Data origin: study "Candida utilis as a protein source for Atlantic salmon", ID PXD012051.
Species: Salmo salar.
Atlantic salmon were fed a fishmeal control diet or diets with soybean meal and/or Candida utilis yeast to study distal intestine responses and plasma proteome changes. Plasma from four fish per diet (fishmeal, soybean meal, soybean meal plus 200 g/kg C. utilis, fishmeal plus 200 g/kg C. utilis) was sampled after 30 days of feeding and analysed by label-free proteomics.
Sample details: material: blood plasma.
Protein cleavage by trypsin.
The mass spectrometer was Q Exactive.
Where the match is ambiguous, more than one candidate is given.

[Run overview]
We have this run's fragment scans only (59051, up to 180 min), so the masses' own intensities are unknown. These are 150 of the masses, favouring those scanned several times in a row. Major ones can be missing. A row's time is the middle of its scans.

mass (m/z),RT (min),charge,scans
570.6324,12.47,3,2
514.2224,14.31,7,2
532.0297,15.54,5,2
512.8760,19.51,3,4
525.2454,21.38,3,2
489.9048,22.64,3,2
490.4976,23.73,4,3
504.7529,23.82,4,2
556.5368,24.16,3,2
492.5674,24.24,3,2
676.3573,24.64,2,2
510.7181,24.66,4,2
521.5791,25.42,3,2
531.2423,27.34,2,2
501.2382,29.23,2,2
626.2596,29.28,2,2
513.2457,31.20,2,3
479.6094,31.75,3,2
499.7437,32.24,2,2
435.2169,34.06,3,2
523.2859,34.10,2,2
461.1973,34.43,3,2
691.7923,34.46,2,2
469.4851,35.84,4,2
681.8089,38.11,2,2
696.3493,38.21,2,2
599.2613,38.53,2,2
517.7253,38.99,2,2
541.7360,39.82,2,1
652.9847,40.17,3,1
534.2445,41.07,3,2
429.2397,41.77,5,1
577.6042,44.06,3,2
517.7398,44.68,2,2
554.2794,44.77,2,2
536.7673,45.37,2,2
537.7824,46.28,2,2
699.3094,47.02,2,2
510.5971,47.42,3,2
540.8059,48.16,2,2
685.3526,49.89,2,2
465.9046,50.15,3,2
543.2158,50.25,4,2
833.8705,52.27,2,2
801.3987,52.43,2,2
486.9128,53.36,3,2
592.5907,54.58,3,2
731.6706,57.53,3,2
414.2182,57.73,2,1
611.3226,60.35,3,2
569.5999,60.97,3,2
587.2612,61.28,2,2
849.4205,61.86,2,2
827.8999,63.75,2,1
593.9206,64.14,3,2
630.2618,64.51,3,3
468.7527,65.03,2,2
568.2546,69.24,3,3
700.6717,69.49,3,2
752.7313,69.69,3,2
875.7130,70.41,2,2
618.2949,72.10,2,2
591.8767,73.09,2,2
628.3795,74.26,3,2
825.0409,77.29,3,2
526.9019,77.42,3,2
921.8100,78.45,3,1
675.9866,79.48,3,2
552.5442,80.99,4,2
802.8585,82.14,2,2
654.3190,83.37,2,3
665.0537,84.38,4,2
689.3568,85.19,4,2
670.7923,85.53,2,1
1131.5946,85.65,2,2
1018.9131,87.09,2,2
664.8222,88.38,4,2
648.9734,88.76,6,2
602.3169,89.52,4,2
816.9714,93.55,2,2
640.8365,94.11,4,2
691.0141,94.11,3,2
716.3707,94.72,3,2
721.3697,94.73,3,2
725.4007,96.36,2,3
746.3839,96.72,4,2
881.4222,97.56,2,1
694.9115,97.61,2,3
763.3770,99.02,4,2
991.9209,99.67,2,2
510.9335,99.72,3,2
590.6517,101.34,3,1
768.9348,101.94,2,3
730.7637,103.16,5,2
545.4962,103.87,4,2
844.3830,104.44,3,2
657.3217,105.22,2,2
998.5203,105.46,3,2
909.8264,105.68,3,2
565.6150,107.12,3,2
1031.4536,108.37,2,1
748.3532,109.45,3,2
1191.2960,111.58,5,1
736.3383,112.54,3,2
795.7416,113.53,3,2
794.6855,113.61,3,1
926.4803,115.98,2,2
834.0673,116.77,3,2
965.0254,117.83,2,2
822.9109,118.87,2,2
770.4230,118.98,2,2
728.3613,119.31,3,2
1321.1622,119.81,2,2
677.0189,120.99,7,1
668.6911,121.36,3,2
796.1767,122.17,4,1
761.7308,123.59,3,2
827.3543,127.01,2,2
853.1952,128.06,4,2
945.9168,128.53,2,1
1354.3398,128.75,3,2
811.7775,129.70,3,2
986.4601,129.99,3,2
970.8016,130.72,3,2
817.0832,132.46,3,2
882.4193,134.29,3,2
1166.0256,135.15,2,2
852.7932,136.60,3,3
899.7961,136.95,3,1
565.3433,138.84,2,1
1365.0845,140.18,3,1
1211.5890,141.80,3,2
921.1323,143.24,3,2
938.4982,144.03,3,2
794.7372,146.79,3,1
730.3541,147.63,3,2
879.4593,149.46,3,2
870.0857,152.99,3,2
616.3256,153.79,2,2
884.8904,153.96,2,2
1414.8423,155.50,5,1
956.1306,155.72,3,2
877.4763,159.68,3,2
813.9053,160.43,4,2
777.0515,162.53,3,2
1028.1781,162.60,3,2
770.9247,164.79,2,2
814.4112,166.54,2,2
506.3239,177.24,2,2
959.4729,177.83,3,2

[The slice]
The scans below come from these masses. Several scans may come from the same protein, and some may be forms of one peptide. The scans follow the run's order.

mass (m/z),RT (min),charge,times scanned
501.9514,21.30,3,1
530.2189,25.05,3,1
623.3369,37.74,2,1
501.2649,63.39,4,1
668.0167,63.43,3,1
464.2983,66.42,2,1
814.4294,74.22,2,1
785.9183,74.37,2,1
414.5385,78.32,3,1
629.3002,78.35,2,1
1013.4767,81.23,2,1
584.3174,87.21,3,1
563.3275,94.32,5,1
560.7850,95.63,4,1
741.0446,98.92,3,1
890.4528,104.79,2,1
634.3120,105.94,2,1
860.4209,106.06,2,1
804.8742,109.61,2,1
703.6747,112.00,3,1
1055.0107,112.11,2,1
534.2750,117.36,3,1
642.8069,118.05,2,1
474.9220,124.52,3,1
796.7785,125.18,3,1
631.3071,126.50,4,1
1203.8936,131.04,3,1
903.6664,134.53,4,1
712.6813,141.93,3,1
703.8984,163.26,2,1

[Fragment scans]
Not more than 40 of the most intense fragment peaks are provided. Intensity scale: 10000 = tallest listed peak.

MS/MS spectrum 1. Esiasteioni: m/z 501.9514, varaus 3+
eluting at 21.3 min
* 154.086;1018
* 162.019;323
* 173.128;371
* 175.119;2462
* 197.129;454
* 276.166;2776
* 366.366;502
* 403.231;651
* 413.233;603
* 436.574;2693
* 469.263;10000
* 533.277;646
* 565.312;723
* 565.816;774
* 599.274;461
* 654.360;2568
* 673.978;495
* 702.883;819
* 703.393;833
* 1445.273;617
Interpretation: VPAH(cam)AVITRPETR, probability 0.35
Annotation:
mz,ion
276.166,y2
436.574,y11+++
654.360,y11++
175.119,y1
702.883,y12++
533.277,b5
197.129,b2

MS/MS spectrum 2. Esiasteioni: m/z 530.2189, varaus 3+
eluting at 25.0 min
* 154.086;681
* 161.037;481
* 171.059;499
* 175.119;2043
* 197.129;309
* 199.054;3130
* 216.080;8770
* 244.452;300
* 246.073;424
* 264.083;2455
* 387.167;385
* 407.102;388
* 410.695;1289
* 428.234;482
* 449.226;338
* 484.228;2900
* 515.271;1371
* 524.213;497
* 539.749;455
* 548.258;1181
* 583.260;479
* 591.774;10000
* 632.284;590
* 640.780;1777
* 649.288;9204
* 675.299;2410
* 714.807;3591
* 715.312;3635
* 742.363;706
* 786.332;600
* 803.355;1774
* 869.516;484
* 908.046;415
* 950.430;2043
Interpretation: C(cam)MDSQFQC(cam)SNRR, probability 0.99
Annotation:
mz,ion
591.774,y9++
649.288,y10++
715.312,y11++ M+1
714.807,y11++
484.228,y7++
264.083,a2
675.299,y5-NH3
175.119,y1
950.430,y7-NH3
640.780,y10-NH3++
803.355,y6-NH3
515.271,y4-NH3
410.695,y6++
548.258,y8++
524.213,precursor-H2O+++
428.234,y3-NH3
583.260,y9-NH3++
539.749,y8-NH3++
407.102,b3

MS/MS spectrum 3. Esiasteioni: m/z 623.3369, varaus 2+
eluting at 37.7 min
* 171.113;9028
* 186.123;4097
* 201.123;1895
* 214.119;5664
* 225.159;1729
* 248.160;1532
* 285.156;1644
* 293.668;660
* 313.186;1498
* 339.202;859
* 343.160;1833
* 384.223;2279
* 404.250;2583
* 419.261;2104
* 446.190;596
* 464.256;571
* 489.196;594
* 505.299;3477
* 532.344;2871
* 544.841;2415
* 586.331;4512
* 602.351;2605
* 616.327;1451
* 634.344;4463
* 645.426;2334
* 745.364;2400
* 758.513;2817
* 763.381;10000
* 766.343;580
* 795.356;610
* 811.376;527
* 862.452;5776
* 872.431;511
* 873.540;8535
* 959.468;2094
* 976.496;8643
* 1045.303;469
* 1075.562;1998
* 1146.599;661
Interpretation: VAVTGTTDPEKK, probability 0.99
Annotation:
mz,ion
171.113,b2
976.496,y9
404.250,y3
745.364,b8
959.468,y9-NH3
1075.562,y10
616.327,y5
1146.599,y11

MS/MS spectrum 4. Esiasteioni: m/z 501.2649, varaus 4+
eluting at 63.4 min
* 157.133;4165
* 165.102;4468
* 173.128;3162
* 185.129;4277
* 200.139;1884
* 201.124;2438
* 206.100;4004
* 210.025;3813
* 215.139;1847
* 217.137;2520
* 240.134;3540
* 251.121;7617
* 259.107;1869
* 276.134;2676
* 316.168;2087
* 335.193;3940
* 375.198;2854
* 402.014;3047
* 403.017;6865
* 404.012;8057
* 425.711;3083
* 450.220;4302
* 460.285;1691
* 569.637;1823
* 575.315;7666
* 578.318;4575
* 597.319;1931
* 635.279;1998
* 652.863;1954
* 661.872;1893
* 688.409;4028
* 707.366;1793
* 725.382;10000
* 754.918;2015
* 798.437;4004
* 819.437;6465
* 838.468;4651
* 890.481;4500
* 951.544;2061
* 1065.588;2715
Interpretation: MFQSSVEKNLLFKDSTK, probability 0.99
Annotation:
mz,ion
725.382,y6
575.315,y15+++
251.121,a2
838.468,y7
578.318,y5
450.220,y4
798.437,y14++
335.193,y3
1065.588,y9
951.544,y8
754.918,y13++
652.863,y11-H2O++
661.872,y11++
707.366,y6-H2O

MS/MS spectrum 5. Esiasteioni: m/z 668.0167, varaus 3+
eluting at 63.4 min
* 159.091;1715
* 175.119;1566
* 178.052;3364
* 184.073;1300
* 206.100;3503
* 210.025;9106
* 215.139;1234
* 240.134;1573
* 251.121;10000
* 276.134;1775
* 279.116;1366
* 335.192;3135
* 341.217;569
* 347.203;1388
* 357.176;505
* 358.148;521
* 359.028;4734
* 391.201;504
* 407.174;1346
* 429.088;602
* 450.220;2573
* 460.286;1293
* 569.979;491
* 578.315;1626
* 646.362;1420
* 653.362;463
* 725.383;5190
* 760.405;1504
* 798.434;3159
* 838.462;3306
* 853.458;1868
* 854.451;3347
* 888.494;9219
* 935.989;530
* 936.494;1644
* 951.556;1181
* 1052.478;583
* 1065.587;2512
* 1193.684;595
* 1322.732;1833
The same neutral mass as scan 4, at another charge and at about the same time. The peaks in common include scan 4's y3, y4, y5, y6, y7, y8, y9 and y14++.
Interpretation: MFQSSVEKNLLFKDSTK, probability 0.99
Annotation:
mz,ion
251.121,a2
725.383,y6
838.462,y7
798.434,y14++
335.192,y3
450.220,y4
1065.587,y9
853.458,y15-H2O++
1322.732,y11
276.134,internal FQ
578.315,y5
279.116,b2
407.174,b3
951.556,y8
1193.684,y10
341.217,internal NLL
935.989,y16++
653.362,y11-NH3++

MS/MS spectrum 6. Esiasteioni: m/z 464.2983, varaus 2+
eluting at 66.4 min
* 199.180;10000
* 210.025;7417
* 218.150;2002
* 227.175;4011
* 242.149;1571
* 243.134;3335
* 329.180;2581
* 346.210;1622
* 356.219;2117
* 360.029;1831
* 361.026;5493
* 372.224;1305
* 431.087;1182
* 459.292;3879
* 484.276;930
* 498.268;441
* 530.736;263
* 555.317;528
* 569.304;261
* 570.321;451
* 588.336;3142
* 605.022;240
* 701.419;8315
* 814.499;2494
Interpretation: ILLELQAK, probability 0.99
Annotation:
mz,ion
199.180,a2
701.419,y6
227.175,b2
459.292,y4
243.134,internal LE
588.336,y5
329.180,y3-NH3
814.499,y7
356.219,internal LLE
218.150,y2
346.210,y3
242.149,internal LQ
484.276,internal LELQ
570.321,y5-H2O

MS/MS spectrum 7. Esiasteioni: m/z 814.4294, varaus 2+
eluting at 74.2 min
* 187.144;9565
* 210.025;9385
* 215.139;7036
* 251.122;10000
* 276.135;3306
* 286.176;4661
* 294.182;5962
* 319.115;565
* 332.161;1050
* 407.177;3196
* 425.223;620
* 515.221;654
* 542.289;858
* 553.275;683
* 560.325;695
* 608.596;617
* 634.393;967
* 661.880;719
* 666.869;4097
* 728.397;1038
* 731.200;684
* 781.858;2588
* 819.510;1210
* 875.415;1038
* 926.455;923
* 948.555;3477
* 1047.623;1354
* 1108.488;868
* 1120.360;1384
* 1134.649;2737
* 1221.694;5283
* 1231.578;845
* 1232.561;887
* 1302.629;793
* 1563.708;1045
Relative to scan 5, the neutral mass is about 374.18 Da lighter. Recurring here: scan 5's b3. Shifted by that mass: scan 5's y10 to 819.510 (y6 here), y11 to 948.555 (y7 here).
Interpretation: MFQSSVEK(cam)NLLFK, probability 0.75
Annotation:
mz,ion
251.122,a2
294.182,y2
1221.694,y10
666.869,y11-NH3++
948.555,y7
276.135,internal FQ
407.177,b3
1134.649,y9
1047.623,y8
819.510,y6
634.393,y5

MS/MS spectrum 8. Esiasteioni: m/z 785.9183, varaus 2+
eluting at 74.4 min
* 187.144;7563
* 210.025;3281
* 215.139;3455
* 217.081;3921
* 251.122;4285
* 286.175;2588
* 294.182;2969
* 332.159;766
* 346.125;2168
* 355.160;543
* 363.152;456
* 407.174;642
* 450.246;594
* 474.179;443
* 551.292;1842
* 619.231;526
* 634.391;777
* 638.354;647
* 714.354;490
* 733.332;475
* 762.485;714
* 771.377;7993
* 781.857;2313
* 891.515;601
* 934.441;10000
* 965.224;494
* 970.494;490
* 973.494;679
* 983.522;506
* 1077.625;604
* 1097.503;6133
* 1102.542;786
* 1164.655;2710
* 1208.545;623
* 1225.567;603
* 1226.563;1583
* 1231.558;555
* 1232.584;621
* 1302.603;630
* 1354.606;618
Relative to scan 5, this peptide measures about 431.21 Da lighter. Recurring here: that scan's b3. Shifted by that mass: scan 5's y6 to 294.182 (y2 here), y9 to 634.391 (y5 here), y10 to 762.485 (y6 here).
Interpretation: MFQSSVEKNLLFK, probability 0.99
Annotation:
mz,ion
251.122,a2
294.182,y2
1164.655,y10
634.391,y5
762.485,y6
638.354,y11-NH3++
407.174,b3
1077.625,y9
Probably co-isolated: SEEQYYGYTGAFR (2+, m/z 785.84): b2 217.081, b3 346.125, y4 450.246, b4 474.179, y5 551.292, y6 714.354, y7 771.377, y8 934.441, y9 1097.503, y10 1225.567, y11 1354.606

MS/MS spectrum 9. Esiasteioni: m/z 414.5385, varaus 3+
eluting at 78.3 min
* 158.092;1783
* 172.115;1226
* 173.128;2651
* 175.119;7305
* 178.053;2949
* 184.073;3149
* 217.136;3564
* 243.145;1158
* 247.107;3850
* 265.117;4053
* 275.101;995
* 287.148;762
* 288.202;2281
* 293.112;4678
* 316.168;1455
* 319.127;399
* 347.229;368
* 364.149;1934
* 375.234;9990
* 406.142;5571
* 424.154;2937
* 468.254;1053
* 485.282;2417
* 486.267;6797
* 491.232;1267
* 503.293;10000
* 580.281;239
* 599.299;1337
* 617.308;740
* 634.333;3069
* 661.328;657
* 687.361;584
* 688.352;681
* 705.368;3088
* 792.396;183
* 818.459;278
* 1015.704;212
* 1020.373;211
Interpretation: EYMIAMQSLR, probability 0.99
Annotation:
mz,ion
503.293,y4
375.234,y3
175.119,y1
486.267,y4-NH3
406.142,b3-H2O
293.112,b2
265.117,a2
705.368,y6
634.333,y5
424.154,b3
485.282,y4-H2O
288.202,y2
158.092,y1-NH3
316.168,internal MIA
243.145,y4-H2O++
275.101,b2-H2O
617.308,y5-NH3
687.361,y6-H2O
818.459,y7

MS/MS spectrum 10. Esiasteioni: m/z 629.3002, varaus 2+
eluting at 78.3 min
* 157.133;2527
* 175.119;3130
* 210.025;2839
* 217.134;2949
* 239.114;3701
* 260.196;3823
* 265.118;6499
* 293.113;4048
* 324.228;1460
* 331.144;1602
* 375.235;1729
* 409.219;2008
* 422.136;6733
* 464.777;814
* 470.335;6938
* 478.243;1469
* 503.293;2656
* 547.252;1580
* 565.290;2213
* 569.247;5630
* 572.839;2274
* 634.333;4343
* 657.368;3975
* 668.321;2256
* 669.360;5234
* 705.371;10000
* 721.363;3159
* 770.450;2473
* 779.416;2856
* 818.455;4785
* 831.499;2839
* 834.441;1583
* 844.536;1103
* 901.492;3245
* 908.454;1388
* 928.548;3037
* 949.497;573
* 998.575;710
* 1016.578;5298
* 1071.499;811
Against scan 9, this peptide measures about 15.99 Da heavier. Recurring here: scan 9's b2, y1, y3, y4, y5, y6 and y7.
Interpretation: EYM(ox)IAMQSLR, probability 0.99
Annotation:
mz,ion
705.371,y6
422.136,b3-H2O
265.118,a2
818.455,y7
634.333,y5
293.113,b2
901.492,y8-CH4SO
175.119,y1
503.293,y4
375.235,y3
331.144,internal AMQ

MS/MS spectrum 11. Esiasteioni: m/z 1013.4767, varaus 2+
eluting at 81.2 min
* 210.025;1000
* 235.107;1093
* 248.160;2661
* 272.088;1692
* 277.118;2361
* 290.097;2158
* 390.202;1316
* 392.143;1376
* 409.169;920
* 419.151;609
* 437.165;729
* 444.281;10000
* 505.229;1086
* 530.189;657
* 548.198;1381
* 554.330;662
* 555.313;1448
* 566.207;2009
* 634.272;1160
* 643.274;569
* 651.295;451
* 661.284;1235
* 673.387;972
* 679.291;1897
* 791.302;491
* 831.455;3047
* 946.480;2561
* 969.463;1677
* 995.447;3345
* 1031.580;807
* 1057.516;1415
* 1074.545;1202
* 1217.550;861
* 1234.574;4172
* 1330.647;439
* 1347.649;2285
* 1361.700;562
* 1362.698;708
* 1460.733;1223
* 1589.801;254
Interpretation: SSDFELLC(cam)QDGTTQPVTK, probability 0.99
Annotation:
mz,ion
444.281,y4
1234.574,y11
831.455,y8
248.160,y2
946.480,y9
277.118,internal FE
1347.649,y12
290.097,b3
566.207,b5
679.291,b6
272.088,b3-H2O
555.313,y5-NH3
1057.516,y10-NH3
548.198,b5-H2O
392.143,internal DFE
390.202,internal FEL
661.284,b6-H2O
1460.733,y13
1074.545,y10
505.229,internal DFEL
673.387,y6
409.169,a4
1217.550,y11-NH3
437.165,b4
554.330,y5-H2O
419.151,b4-H2O
651.295,a6

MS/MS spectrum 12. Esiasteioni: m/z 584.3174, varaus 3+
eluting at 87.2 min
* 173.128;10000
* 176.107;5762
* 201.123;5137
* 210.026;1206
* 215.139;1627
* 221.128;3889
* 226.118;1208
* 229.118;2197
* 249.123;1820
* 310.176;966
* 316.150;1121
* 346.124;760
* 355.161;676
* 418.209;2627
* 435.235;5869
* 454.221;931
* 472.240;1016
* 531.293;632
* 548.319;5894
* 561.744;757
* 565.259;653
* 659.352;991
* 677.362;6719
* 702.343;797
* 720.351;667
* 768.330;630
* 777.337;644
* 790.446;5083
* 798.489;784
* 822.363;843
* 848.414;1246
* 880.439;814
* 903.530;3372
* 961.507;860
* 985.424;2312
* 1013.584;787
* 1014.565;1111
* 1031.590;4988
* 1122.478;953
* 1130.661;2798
Interpretation: FTEDKVQLLELPYR, probability 0.99
Annotation:
mz,ion
677.362,y5
548.319,y4
435.235,y3
790.446,y6
1031.590,y8
221.128,a2
903.530,y7
1130.661,y9
418.209,y3-NH3
249.123,b2
848.414,b7
1014.565,y8-NH3
472.240,internal EDKV
659.352,y5-H2O
961.507,b8
702.343,b6-H2O
1013.584,y8-H2O
346.124,internal TED
720.351,b6
531.293,y4-NH3

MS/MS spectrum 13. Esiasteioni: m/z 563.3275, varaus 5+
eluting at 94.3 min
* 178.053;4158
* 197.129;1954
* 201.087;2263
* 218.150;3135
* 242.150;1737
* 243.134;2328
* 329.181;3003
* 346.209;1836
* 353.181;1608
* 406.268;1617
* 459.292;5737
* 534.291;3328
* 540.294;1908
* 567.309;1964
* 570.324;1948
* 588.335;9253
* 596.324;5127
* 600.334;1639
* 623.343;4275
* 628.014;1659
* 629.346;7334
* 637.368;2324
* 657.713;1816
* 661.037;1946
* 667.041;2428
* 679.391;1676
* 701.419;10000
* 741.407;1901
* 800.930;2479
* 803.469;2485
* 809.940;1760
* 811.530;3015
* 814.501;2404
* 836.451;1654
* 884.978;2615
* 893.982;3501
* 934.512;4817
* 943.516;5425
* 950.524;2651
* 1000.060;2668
Relative to scan 6, this peptide measures about 1885.02 Da heavier. Shared peaks include that scan's y2, y3, y4, y5, y6 and y7.
Interpretation: VPAHAVITRPETRGDVVSILLELQAK, probability 0.99
Annotation:
mz,ion
701.419,y6
588.335,y5
629.346,b18+++
459.292,y4
943.516,b18++
534.291,b15+++
218.150,y2
329.181,y3-NH3
1000.060,b19++
803.469,y22+++
800.930,b15++
667.041,b19+++
814.501,y7
243.134,internal LE
567.309,b16+++
197.129,b2
570.324,y5-H2O
346.209,y3
242.150,internal LQ
600.334,b17+++

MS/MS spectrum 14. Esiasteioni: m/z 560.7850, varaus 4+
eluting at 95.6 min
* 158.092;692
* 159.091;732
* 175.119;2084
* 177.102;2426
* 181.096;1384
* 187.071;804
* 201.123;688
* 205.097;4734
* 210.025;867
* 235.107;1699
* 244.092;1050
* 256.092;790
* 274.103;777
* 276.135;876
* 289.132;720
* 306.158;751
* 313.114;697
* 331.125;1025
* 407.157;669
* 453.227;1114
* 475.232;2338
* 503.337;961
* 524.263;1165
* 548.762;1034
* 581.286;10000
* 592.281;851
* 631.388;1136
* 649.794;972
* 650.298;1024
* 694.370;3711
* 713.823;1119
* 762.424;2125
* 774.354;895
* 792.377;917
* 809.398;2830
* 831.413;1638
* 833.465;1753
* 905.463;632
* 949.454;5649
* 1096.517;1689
Interpretation: YQDFLGKEYM(ox)IAMQSLRK at M+3, probability 0.90
Annotation:
mz,ion
762.424,y6
833.465,y7
631.388,y5
503.337,y4
407.157,b3

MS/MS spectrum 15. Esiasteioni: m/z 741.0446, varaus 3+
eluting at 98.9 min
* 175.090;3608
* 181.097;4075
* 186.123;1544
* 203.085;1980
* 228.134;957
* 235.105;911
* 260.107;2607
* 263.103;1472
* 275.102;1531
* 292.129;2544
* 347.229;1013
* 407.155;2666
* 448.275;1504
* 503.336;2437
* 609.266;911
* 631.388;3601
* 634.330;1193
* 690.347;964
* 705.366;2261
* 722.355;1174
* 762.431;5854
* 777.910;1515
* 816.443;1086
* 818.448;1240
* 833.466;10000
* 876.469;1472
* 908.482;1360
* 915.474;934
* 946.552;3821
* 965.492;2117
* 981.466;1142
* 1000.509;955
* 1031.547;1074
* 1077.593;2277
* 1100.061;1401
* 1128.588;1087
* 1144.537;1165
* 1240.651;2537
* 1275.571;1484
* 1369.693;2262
Interpretation: YQDFLGKEYMIAMQSLRK, probability 0.99
Annotation:
mz,ion
833.466,y7
762.431,y6
946.552,y8
631.388,y5
407.155,b3
292.129,b2
1240.651,y10
503.336,y4
1077.593,y9
1369.693,y11
965.492,y16++
186.123,internal GK
275.102,b2-NH3
777.910,y13++
1275.571,b10
263.103,internal DF
1144.537,b9
981.466,b8
816.443,y7-NH3
Probably co-isolated: MAGLGLYGHYVRPHVGTYLDEAITSIK (4+, m/z 741.14): b2 203.085, b3 260.107, y3 347.229, y4 448.275, y8 876.469

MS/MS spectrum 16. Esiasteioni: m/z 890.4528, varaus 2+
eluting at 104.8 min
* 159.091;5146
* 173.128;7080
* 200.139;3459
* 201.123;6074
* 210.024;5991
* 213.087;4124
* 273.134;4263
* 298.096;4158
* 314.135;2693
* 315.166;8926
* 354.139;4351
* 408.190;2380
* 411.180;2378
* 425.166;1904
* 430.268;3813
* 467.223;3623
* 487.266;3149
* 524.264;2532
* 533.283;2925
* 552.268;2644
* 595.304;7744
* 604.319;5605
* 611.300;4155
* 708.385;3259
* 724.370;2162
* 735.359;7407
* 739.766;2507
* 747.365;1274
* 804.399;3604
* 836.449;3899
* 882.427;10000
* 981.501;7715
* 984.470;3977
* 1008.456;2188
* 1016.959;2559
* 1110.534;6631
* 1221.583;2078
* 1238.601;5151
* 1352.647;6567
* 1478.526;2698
Interpretation: SINLNQEVFMANRPF, probability 0.90
Annotation:
mz,ion
882.427,y7
315.166,b3
981.501,y8
735.359,y6
173.128,a2
1110.534,y9
1352.647,y11
201.123,b2
604.319,y5
1238.601,y10
533.283,y4
1221.583,y10-NH3

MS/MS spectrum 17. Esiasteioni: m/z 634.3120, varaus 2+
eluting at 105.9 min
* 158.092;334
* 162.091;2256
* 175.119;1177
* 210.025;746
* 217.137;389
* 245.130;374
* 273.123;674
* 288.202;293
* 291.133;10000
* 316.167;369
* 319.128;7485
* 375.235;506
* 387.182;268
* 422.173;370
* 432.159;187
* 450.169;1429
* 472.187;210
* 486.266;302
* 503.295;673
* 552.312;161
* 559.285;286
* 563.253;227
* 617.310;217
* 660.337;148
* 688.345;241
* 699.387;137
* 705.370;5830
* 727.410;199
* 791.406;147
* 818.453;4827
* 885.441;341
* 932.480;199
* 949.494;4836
Against scan 9, this peptide measures about 26.02 Da heavier. Shared peaks include that scan's y1, y2, y3, y4, y6 and y7. Moved by the same mass: scan 9's b2 to 319.128, b3 to 450.169.
Interpretation: (+26)-EYMIAMQSLR, probability 0.90
Annotation:
mz,ion
291.133,a2
319.128,b2
705.370,y6
949.494,y8
818.453,y7
450.169,b3
175.119,y1
503.295,y4
375.235,y3
217.137,internal MI-CO
245.130,internal MI
422.173,a3
316.167,internal MIA
158.092,y1-NH3
486.266,y4-NH3
288.202,y2
688.345,y6-NH3
563.253,b4
617.310,y5-NH3
432.159,b3-H2O

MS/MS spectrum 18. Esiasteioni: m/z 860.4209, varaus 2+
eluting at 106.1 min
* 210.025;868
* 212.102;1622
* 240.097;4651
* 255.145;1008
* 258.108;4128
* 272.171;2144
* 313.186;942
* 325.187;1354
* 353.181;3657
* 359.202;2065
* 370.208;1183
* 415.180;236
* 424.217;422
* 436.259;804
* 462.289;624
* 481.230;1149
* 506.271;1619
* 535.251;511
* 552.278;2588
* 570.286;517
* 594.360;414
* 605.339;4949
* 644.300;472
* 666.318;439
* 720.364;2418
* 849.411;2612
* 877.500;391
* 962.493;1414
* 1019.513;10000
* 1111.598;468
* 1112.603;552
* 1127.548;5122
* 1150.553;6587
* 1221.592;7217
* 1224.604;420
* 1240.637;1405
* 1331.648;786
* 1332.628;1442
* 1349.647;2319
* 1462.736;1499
Interpretation: EQLQAMGLEDVFSPR, probability 0.99
Annotation:
mz,ion
1019.513,y9
1221.592,y11
1150.553,y10
605.339,y5
240.097,b2-H2O
258.108,b2
353.181,b3-H2O
849.411,y7
552.278,b5-H2O
720.364,y6
1349.647,y12
272.171,y2
359.202,y3
506.271,y4
1462.736,y13
1332.628,y12-NH3
962.493,y8
370.208,internal QLQ
255.145,y2-NH3
313.186,internal LQA
1331.648,y12-H2O
570.286,b5
666.318,y12-H2O++
415.180,internal GLED

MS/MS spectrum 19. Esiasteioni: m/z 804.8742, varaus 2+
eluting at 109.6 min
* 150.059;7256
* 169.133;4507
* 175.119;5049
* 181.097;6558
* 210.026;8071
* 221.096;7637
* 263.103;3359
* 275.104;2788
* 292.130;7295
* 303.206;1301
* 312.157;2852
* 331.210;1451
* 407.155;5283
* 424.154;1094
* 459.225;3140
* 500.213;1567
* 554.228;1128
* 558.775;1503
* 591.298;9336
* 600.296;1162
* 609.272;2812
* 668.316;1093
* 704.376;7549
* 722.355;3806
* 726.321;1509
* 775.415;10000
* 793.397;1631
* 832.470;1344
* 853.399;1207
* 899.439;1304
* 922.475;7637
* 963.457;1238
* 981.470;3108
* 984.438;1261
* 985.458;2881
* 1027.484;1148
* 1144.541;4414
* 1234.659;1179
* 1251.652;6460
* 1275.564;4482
Against scan 15, this peptide measures about 612.38 Da lighter. Shared peaks include that scan's b2, b3, b8, b9 and b10. Shifted by that mass: scan 15's y6 to 150.059 (y1 here).
Interpretation: YQDFLGKEYMIAM, probability 0.99
Annotation:
mz,ion
221.096,y2
292.130,b2
150.059,y1
407.155,b3
1275.564,b10
1144.541,b9
981.470,b8
275.104,b2-NH3
963.457,b8-H2O
554.228,b4
424.154,internal EYM

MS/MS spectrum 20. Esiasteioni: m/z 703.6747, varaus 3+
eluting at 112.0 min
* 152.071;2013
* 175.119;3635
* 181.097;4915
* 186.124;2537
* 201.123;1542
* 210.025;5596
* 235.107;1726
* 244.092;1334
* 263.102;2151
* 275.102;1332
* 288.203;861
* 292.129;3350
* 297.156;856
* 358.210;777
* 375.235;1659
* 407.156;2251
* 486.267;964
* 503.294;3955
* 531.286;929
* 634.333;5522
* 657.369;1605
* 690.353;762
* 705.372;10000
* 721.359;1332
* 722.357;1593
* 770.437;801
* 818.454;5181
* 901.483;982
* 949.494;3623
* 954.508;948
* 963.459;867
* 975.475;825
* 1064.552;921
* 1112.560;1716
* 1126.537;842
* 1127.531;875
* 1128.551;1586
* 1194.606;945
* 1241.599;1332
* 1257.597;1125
Relative to scan 10, the neutral mass is about 851.42 Da heavier. Recurring here: that scan's y1, y3, y4, y5, y6 and y7.
Interpretation: YQDFLGKEYM(ox)IAMQSLR, probability 0.99
Annotation:
mz,ion
705.372,y6
634.333,y5
818.454,y7
503.294,y4
175.119,y1
292.129,b2
186.124,internal GK
407.156,b3
263.102,internal DF
235.107,internal DF-CO
375.235,y3
1128.551,y9
201.123,internal SL
244.092,internal QD
275.102,b2-NH3
1257.597,y10
486.267,y4-NH3
1064.552,y9-CH4SO
963.459,b8-H2O
288.203,y2
358.210,y3-NH3

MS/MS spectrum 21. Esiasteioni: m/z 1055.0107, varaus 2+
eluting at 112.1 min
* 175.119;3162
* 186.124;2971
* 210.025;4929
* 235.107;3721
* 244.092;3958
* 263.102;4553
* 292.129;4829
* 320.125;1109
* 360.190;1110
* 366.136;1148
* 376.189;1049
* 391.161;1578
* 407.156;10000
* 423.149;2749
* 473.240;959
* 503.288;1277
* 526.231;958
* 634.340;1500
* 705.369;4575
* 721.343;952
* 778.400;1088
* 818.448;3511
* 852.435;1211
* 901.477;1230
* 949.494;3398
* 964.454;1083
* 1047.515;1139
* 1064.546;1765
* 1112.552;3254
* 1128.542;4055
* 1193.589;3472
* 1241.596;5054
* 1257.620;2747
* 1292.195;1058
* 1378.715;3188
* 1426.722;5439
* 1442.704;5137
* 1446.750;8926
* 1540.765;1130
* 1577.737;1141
The same neutral mass as scan 20, at another charge and at about the same time. Shared peaks include that scan's b3, y1, y4, y5, y6, y7, y9 and y10.
Interpretation: YQDFLGKEYM(ox)IAMQSLR, probability 0.99
Annotation:
mz,ion
407.156,b3
1442.704,y12
292.129,b2
705.369,y6
1128.542,y9
818.448,y7
1193.589,y10-CH4SO
1378.715,y12-CH4SO
175.119,y1
1257.620,y10
1064.546,y9-CH4SO
391.161,internal QDF
634.340,y5
503.288,y4
852.435,b7
778.400,y13++
964.454,b8-NH3

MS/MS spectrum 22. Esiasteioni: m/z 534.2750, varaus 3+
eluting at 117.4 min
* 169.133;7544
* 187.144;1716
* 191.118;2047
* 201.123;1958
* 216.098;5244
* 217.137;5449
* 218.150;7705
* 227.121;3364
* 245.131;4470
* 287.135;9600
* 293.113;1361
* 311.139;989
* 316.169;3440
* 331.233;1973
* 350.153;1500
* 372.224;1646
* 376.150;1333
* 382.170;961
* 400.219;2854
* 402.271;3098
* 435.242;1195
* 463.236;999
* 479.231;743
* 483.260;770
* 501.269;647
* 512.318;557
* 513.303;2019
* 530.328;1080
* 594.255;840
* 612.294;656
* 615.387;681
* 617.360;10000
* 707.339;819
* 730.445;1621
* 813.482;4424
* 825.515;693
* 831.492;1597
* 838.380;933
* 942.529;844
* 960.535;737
Interpretation: no reliable match

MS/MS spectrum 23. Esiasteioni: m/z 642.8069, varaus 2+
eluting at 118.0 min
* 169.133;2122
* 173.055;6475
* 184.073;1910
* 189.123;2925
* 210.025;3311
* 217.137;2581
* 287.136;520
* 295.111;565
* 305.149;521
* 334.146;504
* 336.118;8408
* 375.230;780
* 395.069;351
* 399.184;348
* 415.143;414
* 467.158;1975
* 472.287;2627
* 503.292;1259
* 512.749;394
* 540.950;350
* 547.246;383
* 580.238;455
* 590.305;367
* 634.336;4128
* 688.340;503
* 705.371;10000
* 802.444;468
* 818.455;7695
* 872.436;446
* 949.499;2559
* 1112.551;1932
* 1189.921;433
Compared with scan 9, this peptide measures about 43.01 Da heavier. Shared peaks include scan 9's y3, y4, y5, y6 and y7. Moved by the same mass: scan 9's b2 to 336.118, b3 to 467.158.
Interpretation: (carb)-EYMIAMQSLR, probability 0.90
Annotation:
mz,ion
705.371,y6
336.118,b2
818.455,y7
173.055,b1
634.336,y5
949.499,y8
467.158,b3
1112.551,y9
503.292,y4
375.230,y3
295.111,internal YM
688.340,y6-NH3
580.238,b4

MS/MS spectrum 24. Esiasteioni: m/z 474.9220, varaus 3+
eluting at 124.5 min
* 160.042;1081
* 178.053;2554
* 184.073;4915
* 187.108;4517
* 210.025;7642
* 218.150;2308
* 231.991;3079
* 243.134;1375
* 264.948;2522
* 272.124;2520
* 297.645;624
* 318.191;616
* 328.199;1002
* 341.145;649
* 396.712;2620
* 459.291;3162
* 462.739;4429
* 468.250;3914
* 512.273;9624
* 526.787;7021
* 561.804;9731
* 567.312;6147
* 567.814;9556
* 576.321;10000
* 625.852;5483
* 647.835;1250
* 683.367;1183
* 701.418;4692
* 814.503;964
Interpretation: unassigned

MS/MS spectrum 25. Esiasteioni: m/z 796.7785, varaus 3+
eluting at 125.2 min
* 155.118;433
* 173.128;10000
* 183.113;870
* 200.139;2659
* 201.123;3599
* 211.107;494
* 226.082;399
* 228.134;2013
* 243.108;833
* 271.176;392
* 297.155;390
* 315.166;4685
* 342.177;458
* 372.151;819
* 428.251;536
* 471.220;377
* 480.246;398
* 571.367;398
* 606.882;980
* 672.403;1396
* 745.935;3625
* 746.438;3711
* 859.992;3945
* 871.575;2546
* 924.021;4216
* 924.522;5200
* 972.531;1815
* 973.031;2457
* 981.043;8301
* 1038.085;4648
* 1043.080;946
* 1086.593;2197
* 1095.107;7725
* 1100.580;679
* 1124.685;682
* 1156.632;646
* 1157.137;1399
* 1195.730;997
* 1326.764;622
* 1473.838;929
Interpretation: SINLNQEVFMANRPFLLLIR, probability 0.99
Annotation:
mz,ion
173.128,a2
981.043,y16++
924.522,y15++ M+1
315.166,b3
924.021,y15++
859.992,y14++
746.438,y12++ M+1
745.935,y12++
201.123,b2
200.139,internal IN-CO
871.575,y7
973.031,y16-NH3++ M+1
228.134,internal IN
972.531,y16-NH3++
672.403,y11++
1195.730,y10-NH3
606.882,y10++
1473.838,y12-NH3
183.113,b2-H2O
243.108,internal NQ
372.151,internal NQE
1124.685,y9-NH3
1326.764,y11-NH3
428.251,b4
342.177,internal NLN
571.367,y9++
271.176,y2-NH3
297.155,b3-H2O
471.220,internal NQEV

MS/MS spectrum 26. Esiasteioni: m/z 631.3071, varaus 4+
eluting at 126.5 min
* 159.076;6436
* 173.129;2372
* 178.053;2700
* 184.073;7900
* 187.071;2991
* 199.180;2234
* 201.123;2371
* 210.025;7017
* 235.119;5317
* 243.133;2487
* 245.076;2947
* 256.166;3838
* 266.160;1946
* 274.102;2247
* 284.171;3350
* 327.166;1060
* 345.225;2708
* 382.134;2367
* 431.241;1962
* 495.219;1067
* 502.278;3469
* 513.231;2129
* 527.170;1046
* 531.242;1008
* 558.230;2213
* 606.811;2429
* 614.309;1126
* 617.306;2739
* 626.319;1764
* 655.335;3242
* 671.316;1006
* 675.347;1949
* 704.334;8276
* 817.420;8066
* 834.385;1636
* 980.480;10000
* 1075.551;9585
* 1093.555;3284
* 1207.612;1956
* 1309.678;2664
Interpretation: DASLSGILEDEANNLYISDAFHK, probability 0.99
Annotation:
mz,ion
980.480,y8
1075.551,y9-H2O
704.334,y6
817.420,y7
159.076,a2
502.278,y4
284.171,y2
1093.555,y9
187.071,b2
245.076,internal ED
617.306,y5
243.133,y4-NH3++
173.129,internal SL-CO
201.123,internal SL
274.102,b3
513.231,b6-H2O
431.241,y3
1207.612,y10
266.160,y2-H2O
626.319,b7-H2O
531.242,b6

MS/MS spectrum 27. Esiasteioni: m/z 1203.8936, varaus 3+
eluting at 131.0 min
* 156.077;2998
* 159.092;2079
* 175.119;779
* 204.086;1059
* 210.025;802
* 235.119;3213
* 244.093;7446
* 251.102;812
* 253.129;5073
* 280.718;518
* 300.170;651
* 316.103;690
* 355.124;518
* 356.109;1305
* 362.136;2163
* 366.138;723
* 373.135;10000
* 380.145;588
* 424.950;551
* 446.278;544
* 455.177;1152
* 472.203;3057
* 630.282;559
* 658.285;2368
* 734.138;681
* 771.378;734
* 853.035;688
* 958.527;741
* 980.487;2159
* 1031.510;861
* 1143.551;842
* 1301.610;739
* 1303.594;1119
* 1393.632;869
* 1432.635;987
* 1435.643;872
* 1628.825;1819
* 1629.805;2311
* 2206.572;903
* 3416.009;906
Interpretation: DQEVWLETNDYNGMTGKPEGNSLFSGFLLNPH, probability 0.90
Annotation:
mz,ion
373.135,b3
244.093,b2
253.129,y2
235.119,y2-H2O
472.203,b4
156.077,y1
658.285,b5
159.092,imm(W)
1628.825,y15
356.109,b3-NH3
455.177,b4-NH3
1435.643,b26++
771.378,b6
300.170,internal WL
355.124,b3-H2O

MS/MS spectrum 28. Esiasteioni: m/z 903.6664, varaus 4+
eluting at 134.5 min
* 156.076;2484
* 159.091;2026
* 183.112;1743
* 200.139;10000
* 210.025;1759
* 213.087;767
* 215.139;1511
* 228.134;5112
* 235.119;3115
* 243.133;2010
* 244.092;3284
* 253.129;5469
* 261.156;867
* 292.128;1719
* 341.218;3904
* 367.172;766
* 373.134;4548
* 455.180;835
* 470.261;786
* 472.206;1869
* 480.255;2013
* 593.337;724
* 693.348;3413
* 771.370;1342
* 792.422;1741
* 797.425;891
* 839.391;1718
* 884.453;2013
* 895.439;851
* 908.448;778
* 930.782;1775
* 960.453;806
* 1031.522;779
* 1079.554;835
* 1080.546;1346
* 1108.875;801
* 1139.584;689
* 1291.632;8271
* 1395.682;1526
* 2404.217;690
Interpretation: DQEVWLETNDYN(deam)GMTGKPEGNSLFSGFLLNPH at M+1, probability 0.60; else DQEVWLETN(deam)DYNGMTGKPEGNSLFSGFLLNPH at M+1, probability 0.10; else DQEVWLETNDYNGMTGKPEGN(deam)SLFSGFLLNPH at M+1, probability 0.10
Annotation (first sequence):
mz,ion
253.129,y2
373.134,b3
341.218,internal LLN
693.348,y13-NH3++
244.092,b2
235.119,y2-H2O
156.076,y1
159.091,imm(W)
480.255,y4
884.453,y8
472.206,b4
292.128,internal FSG
771.370,b6
797.425,y7
455.180,b4-NH3
1031.522,y9
367.172,y3
593.337,y5

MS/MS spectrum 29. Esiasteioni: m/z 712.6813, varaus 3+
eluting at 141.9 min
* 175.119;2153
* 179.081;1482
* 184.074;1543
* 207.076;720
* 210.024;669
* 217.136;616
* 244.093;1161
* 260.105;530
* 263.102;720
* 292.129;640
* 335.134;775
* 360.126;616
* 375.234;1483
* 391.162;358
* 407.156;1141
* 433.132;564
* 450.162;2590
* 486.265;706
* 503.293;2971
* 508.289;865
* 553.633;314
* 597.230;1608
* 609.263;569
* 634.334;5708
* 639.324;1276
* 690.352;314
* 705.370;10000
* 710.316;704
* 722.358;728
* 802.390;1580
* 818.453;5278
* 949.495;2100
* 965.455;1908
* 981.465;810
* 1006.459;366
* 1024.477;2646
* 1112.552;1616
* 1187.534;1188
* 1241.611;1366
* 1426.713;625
Against scan 23, the neutral mass is about 851.42 Da heavier. The peaks in common include that scan's y3, y4, y5, y6, y7, y8 and y9. Moved by the same mass: scan 23's b1 to 1024.477 (b8 here), b2 to 1187.534 (b9 here).
Interpretation: (carb)-YQDFLGKEYMIAMQSLR, probability 0.90
Annotation:
mz,ion
705.370,y6
634.334,y5
818.453,y7
503.293,y4
1024.477,b8
450.162,b3
175.119,y1
949.495,y8
1112.552,y9
597.230,b4
375.234,y3
179.081,a1
1241.611,y10
1187.534,b9
244.093,internal QD
981.465,b16++
335.134,b2
207.076,b1
263.102,internal DF
486.265,y4-NH3
710.316,b5
1426.713,y12
433.132,b3-NH3
260.105,internal MQ
1006.459,b8-H2O
391.162,internal QDF

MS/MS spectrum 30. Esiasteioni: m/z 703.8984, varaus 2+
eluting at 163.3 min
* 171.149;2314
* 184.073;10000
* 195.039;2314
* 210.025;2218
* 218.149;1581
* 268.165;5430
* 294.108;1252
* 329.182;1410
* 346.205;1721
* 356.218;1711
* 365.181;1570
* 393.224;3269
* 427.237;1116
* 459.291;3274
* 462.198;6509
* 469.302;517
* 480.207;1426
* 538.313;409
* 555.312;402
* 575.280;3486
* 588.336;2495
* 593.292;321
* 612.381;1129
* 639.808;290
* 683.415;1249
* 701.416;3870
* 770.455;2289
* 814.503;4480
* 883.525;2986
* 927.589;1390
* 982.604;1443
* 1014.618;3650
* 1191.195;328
Compared with scan 6, the neutral mass is about 479.20 Da heavier. Recurring here: scan 6's y2, y3, y4, y5, y6 and y7.
Interpretation: GDVVSILLELQAK, carrying a sodium ion in place of a proton (+21.982 Da) at an undetermined site, probability 0.90
Annotation:
mz,ion
462.198,b5-H2O
814.503,y7
701.416,y6
1014.618,y9
575.280,b6-H2O
459.291,y4
588.336,y5
195.039,b2
346.205,y3
356.218,internal LLE
218.149,y2
480.207,b5
329.182,y3-NH3
927.589,y8
294.108,b3
683.415,y6-H2O
469.302,internal ILLE
593.292,b6

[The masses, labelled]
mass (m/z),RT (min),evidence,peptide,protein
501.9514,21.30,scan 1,VPAH(cam)AVITRPETR (only a guess),"tf1 (or a close relative), if the peptide is right"
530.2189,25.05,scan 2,C(cam)MDSQFQC(cam)SNRR,Complement factor H (A0A1S3R0V0)
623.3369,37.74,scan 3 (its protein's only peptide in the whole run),VAVTGTTDPEKK,Centrosome and spindle pole-associated protein 1-like isoform X1 (A0A1S3R2T8) (rests on one peptide)
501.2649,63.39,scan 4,MFQSSVEKNLLFKDSTK,tf1 (or a close relative)
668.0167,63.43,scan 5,MFQSSVEKNLLFKDSTK,tf1 (or a close relative)
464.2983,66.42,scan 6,ILLELQAK,tf1 (or a close relative)
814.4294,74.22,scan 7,MFQSSVEK(cam)NLLFK (uncertain),"tf1 (or a close relative), if the peptide is right"
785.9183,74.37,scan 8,MFQSSVEKNLLFK,tf1 (or a close relative)
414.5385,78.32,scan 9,EYMIAMQSLR,tf1 (or a close relative)
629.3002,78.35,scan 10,EYM(ox)IAMQSLR,tf1 (or a close relative)
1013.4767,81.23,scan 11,SSDFELLC(cam)QDGTTQPVTK,tf1 (or a close relative)
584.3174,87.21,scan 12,FTEDKVQLLELPYR,Antithrombin-III (A0A1S3T4H3)
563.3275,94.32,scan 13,VPAHAVITRPETRGDVVSILLELQAK,tf1 (or a close relative)
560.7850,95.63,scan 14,YQDFLGKEYM(ox)IAMQSLRK at M+3,tf1 (or a close relative)
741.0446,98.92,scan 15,YQDFLGKEYMIAMQSLRK,tf1 (or a close relative)
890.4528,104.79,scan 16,SINLNQEVFMANRPF,Antithrombin-III (A0A1S3T4H3)
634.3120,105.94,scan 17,(+26)-EYMIAMQSLR,tf1 (or a close relative)
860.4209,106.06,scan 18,EQLQAMGLEDVFSPR,Antithrombin-III (A0A1S3T4H3)
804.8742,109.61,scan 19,YQDFLGKEYMIAM,tf1 (or a close relative)
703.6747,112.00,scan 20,YQDFLGKEYM(ox)IAMQSLR,tf1 (or a close relative)
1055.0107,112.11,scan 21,YQDFLGKEYM(ox)IAMQSLR,tf1 (or a close relative)
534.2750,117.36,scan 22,unknown,-
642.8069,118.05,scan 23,(carb)-EYMIAMQSLR,tf1 (or a close relative)
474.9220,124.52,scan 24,unknown,-
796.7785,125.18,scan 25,SINLNQEVFMANRPFLLLIR,Antithrombin-III (A0A1S3T4H3)
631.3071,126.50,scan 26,DASLSGILEDEANNLYISDAFHK,Antithrombin-III (A0A1S3T4H3)
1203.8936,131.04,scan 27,DQEVWLETNDYNGMTGKPEGNSLFSGFLLNPH,c1qc
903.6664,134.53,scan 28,DQEVWLETNDYN(deam)GMTGKPEGNSLFSGFLLNPH at M+1 (uncertain),c1qc
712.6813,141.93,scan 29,(carb)-YQDFLGKEYMIAMQSLR,tf1 (or a close relative)
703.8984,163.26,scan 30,"GDVVSILLELQAK plus a sodium ion in place of a proton (+21.982 Da), site not determined",tf1 (or a close relative)

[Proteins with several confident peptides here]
- Scans 4, 5, 6, 8, 9, 10, 11, 13, 14, 15, 17, 19, 20, 21, 23, 29 and 30: 10 peptides of Serotransferrin-1 (tf1, P80426). These scans cover residues 562-579, 588-613, 625-641 and 652-669 of its 690 residues. Each could also come from a close relative. Scans 1 and 7 may belong here too.
- Scans 12, 16, 18, 25 and 26: 5 peptides of Antithrombin-III (LOC106613587, A0A1S3T4H3). These scans cover residues 282-295, 353-390 and 414-433 of its 452 residues.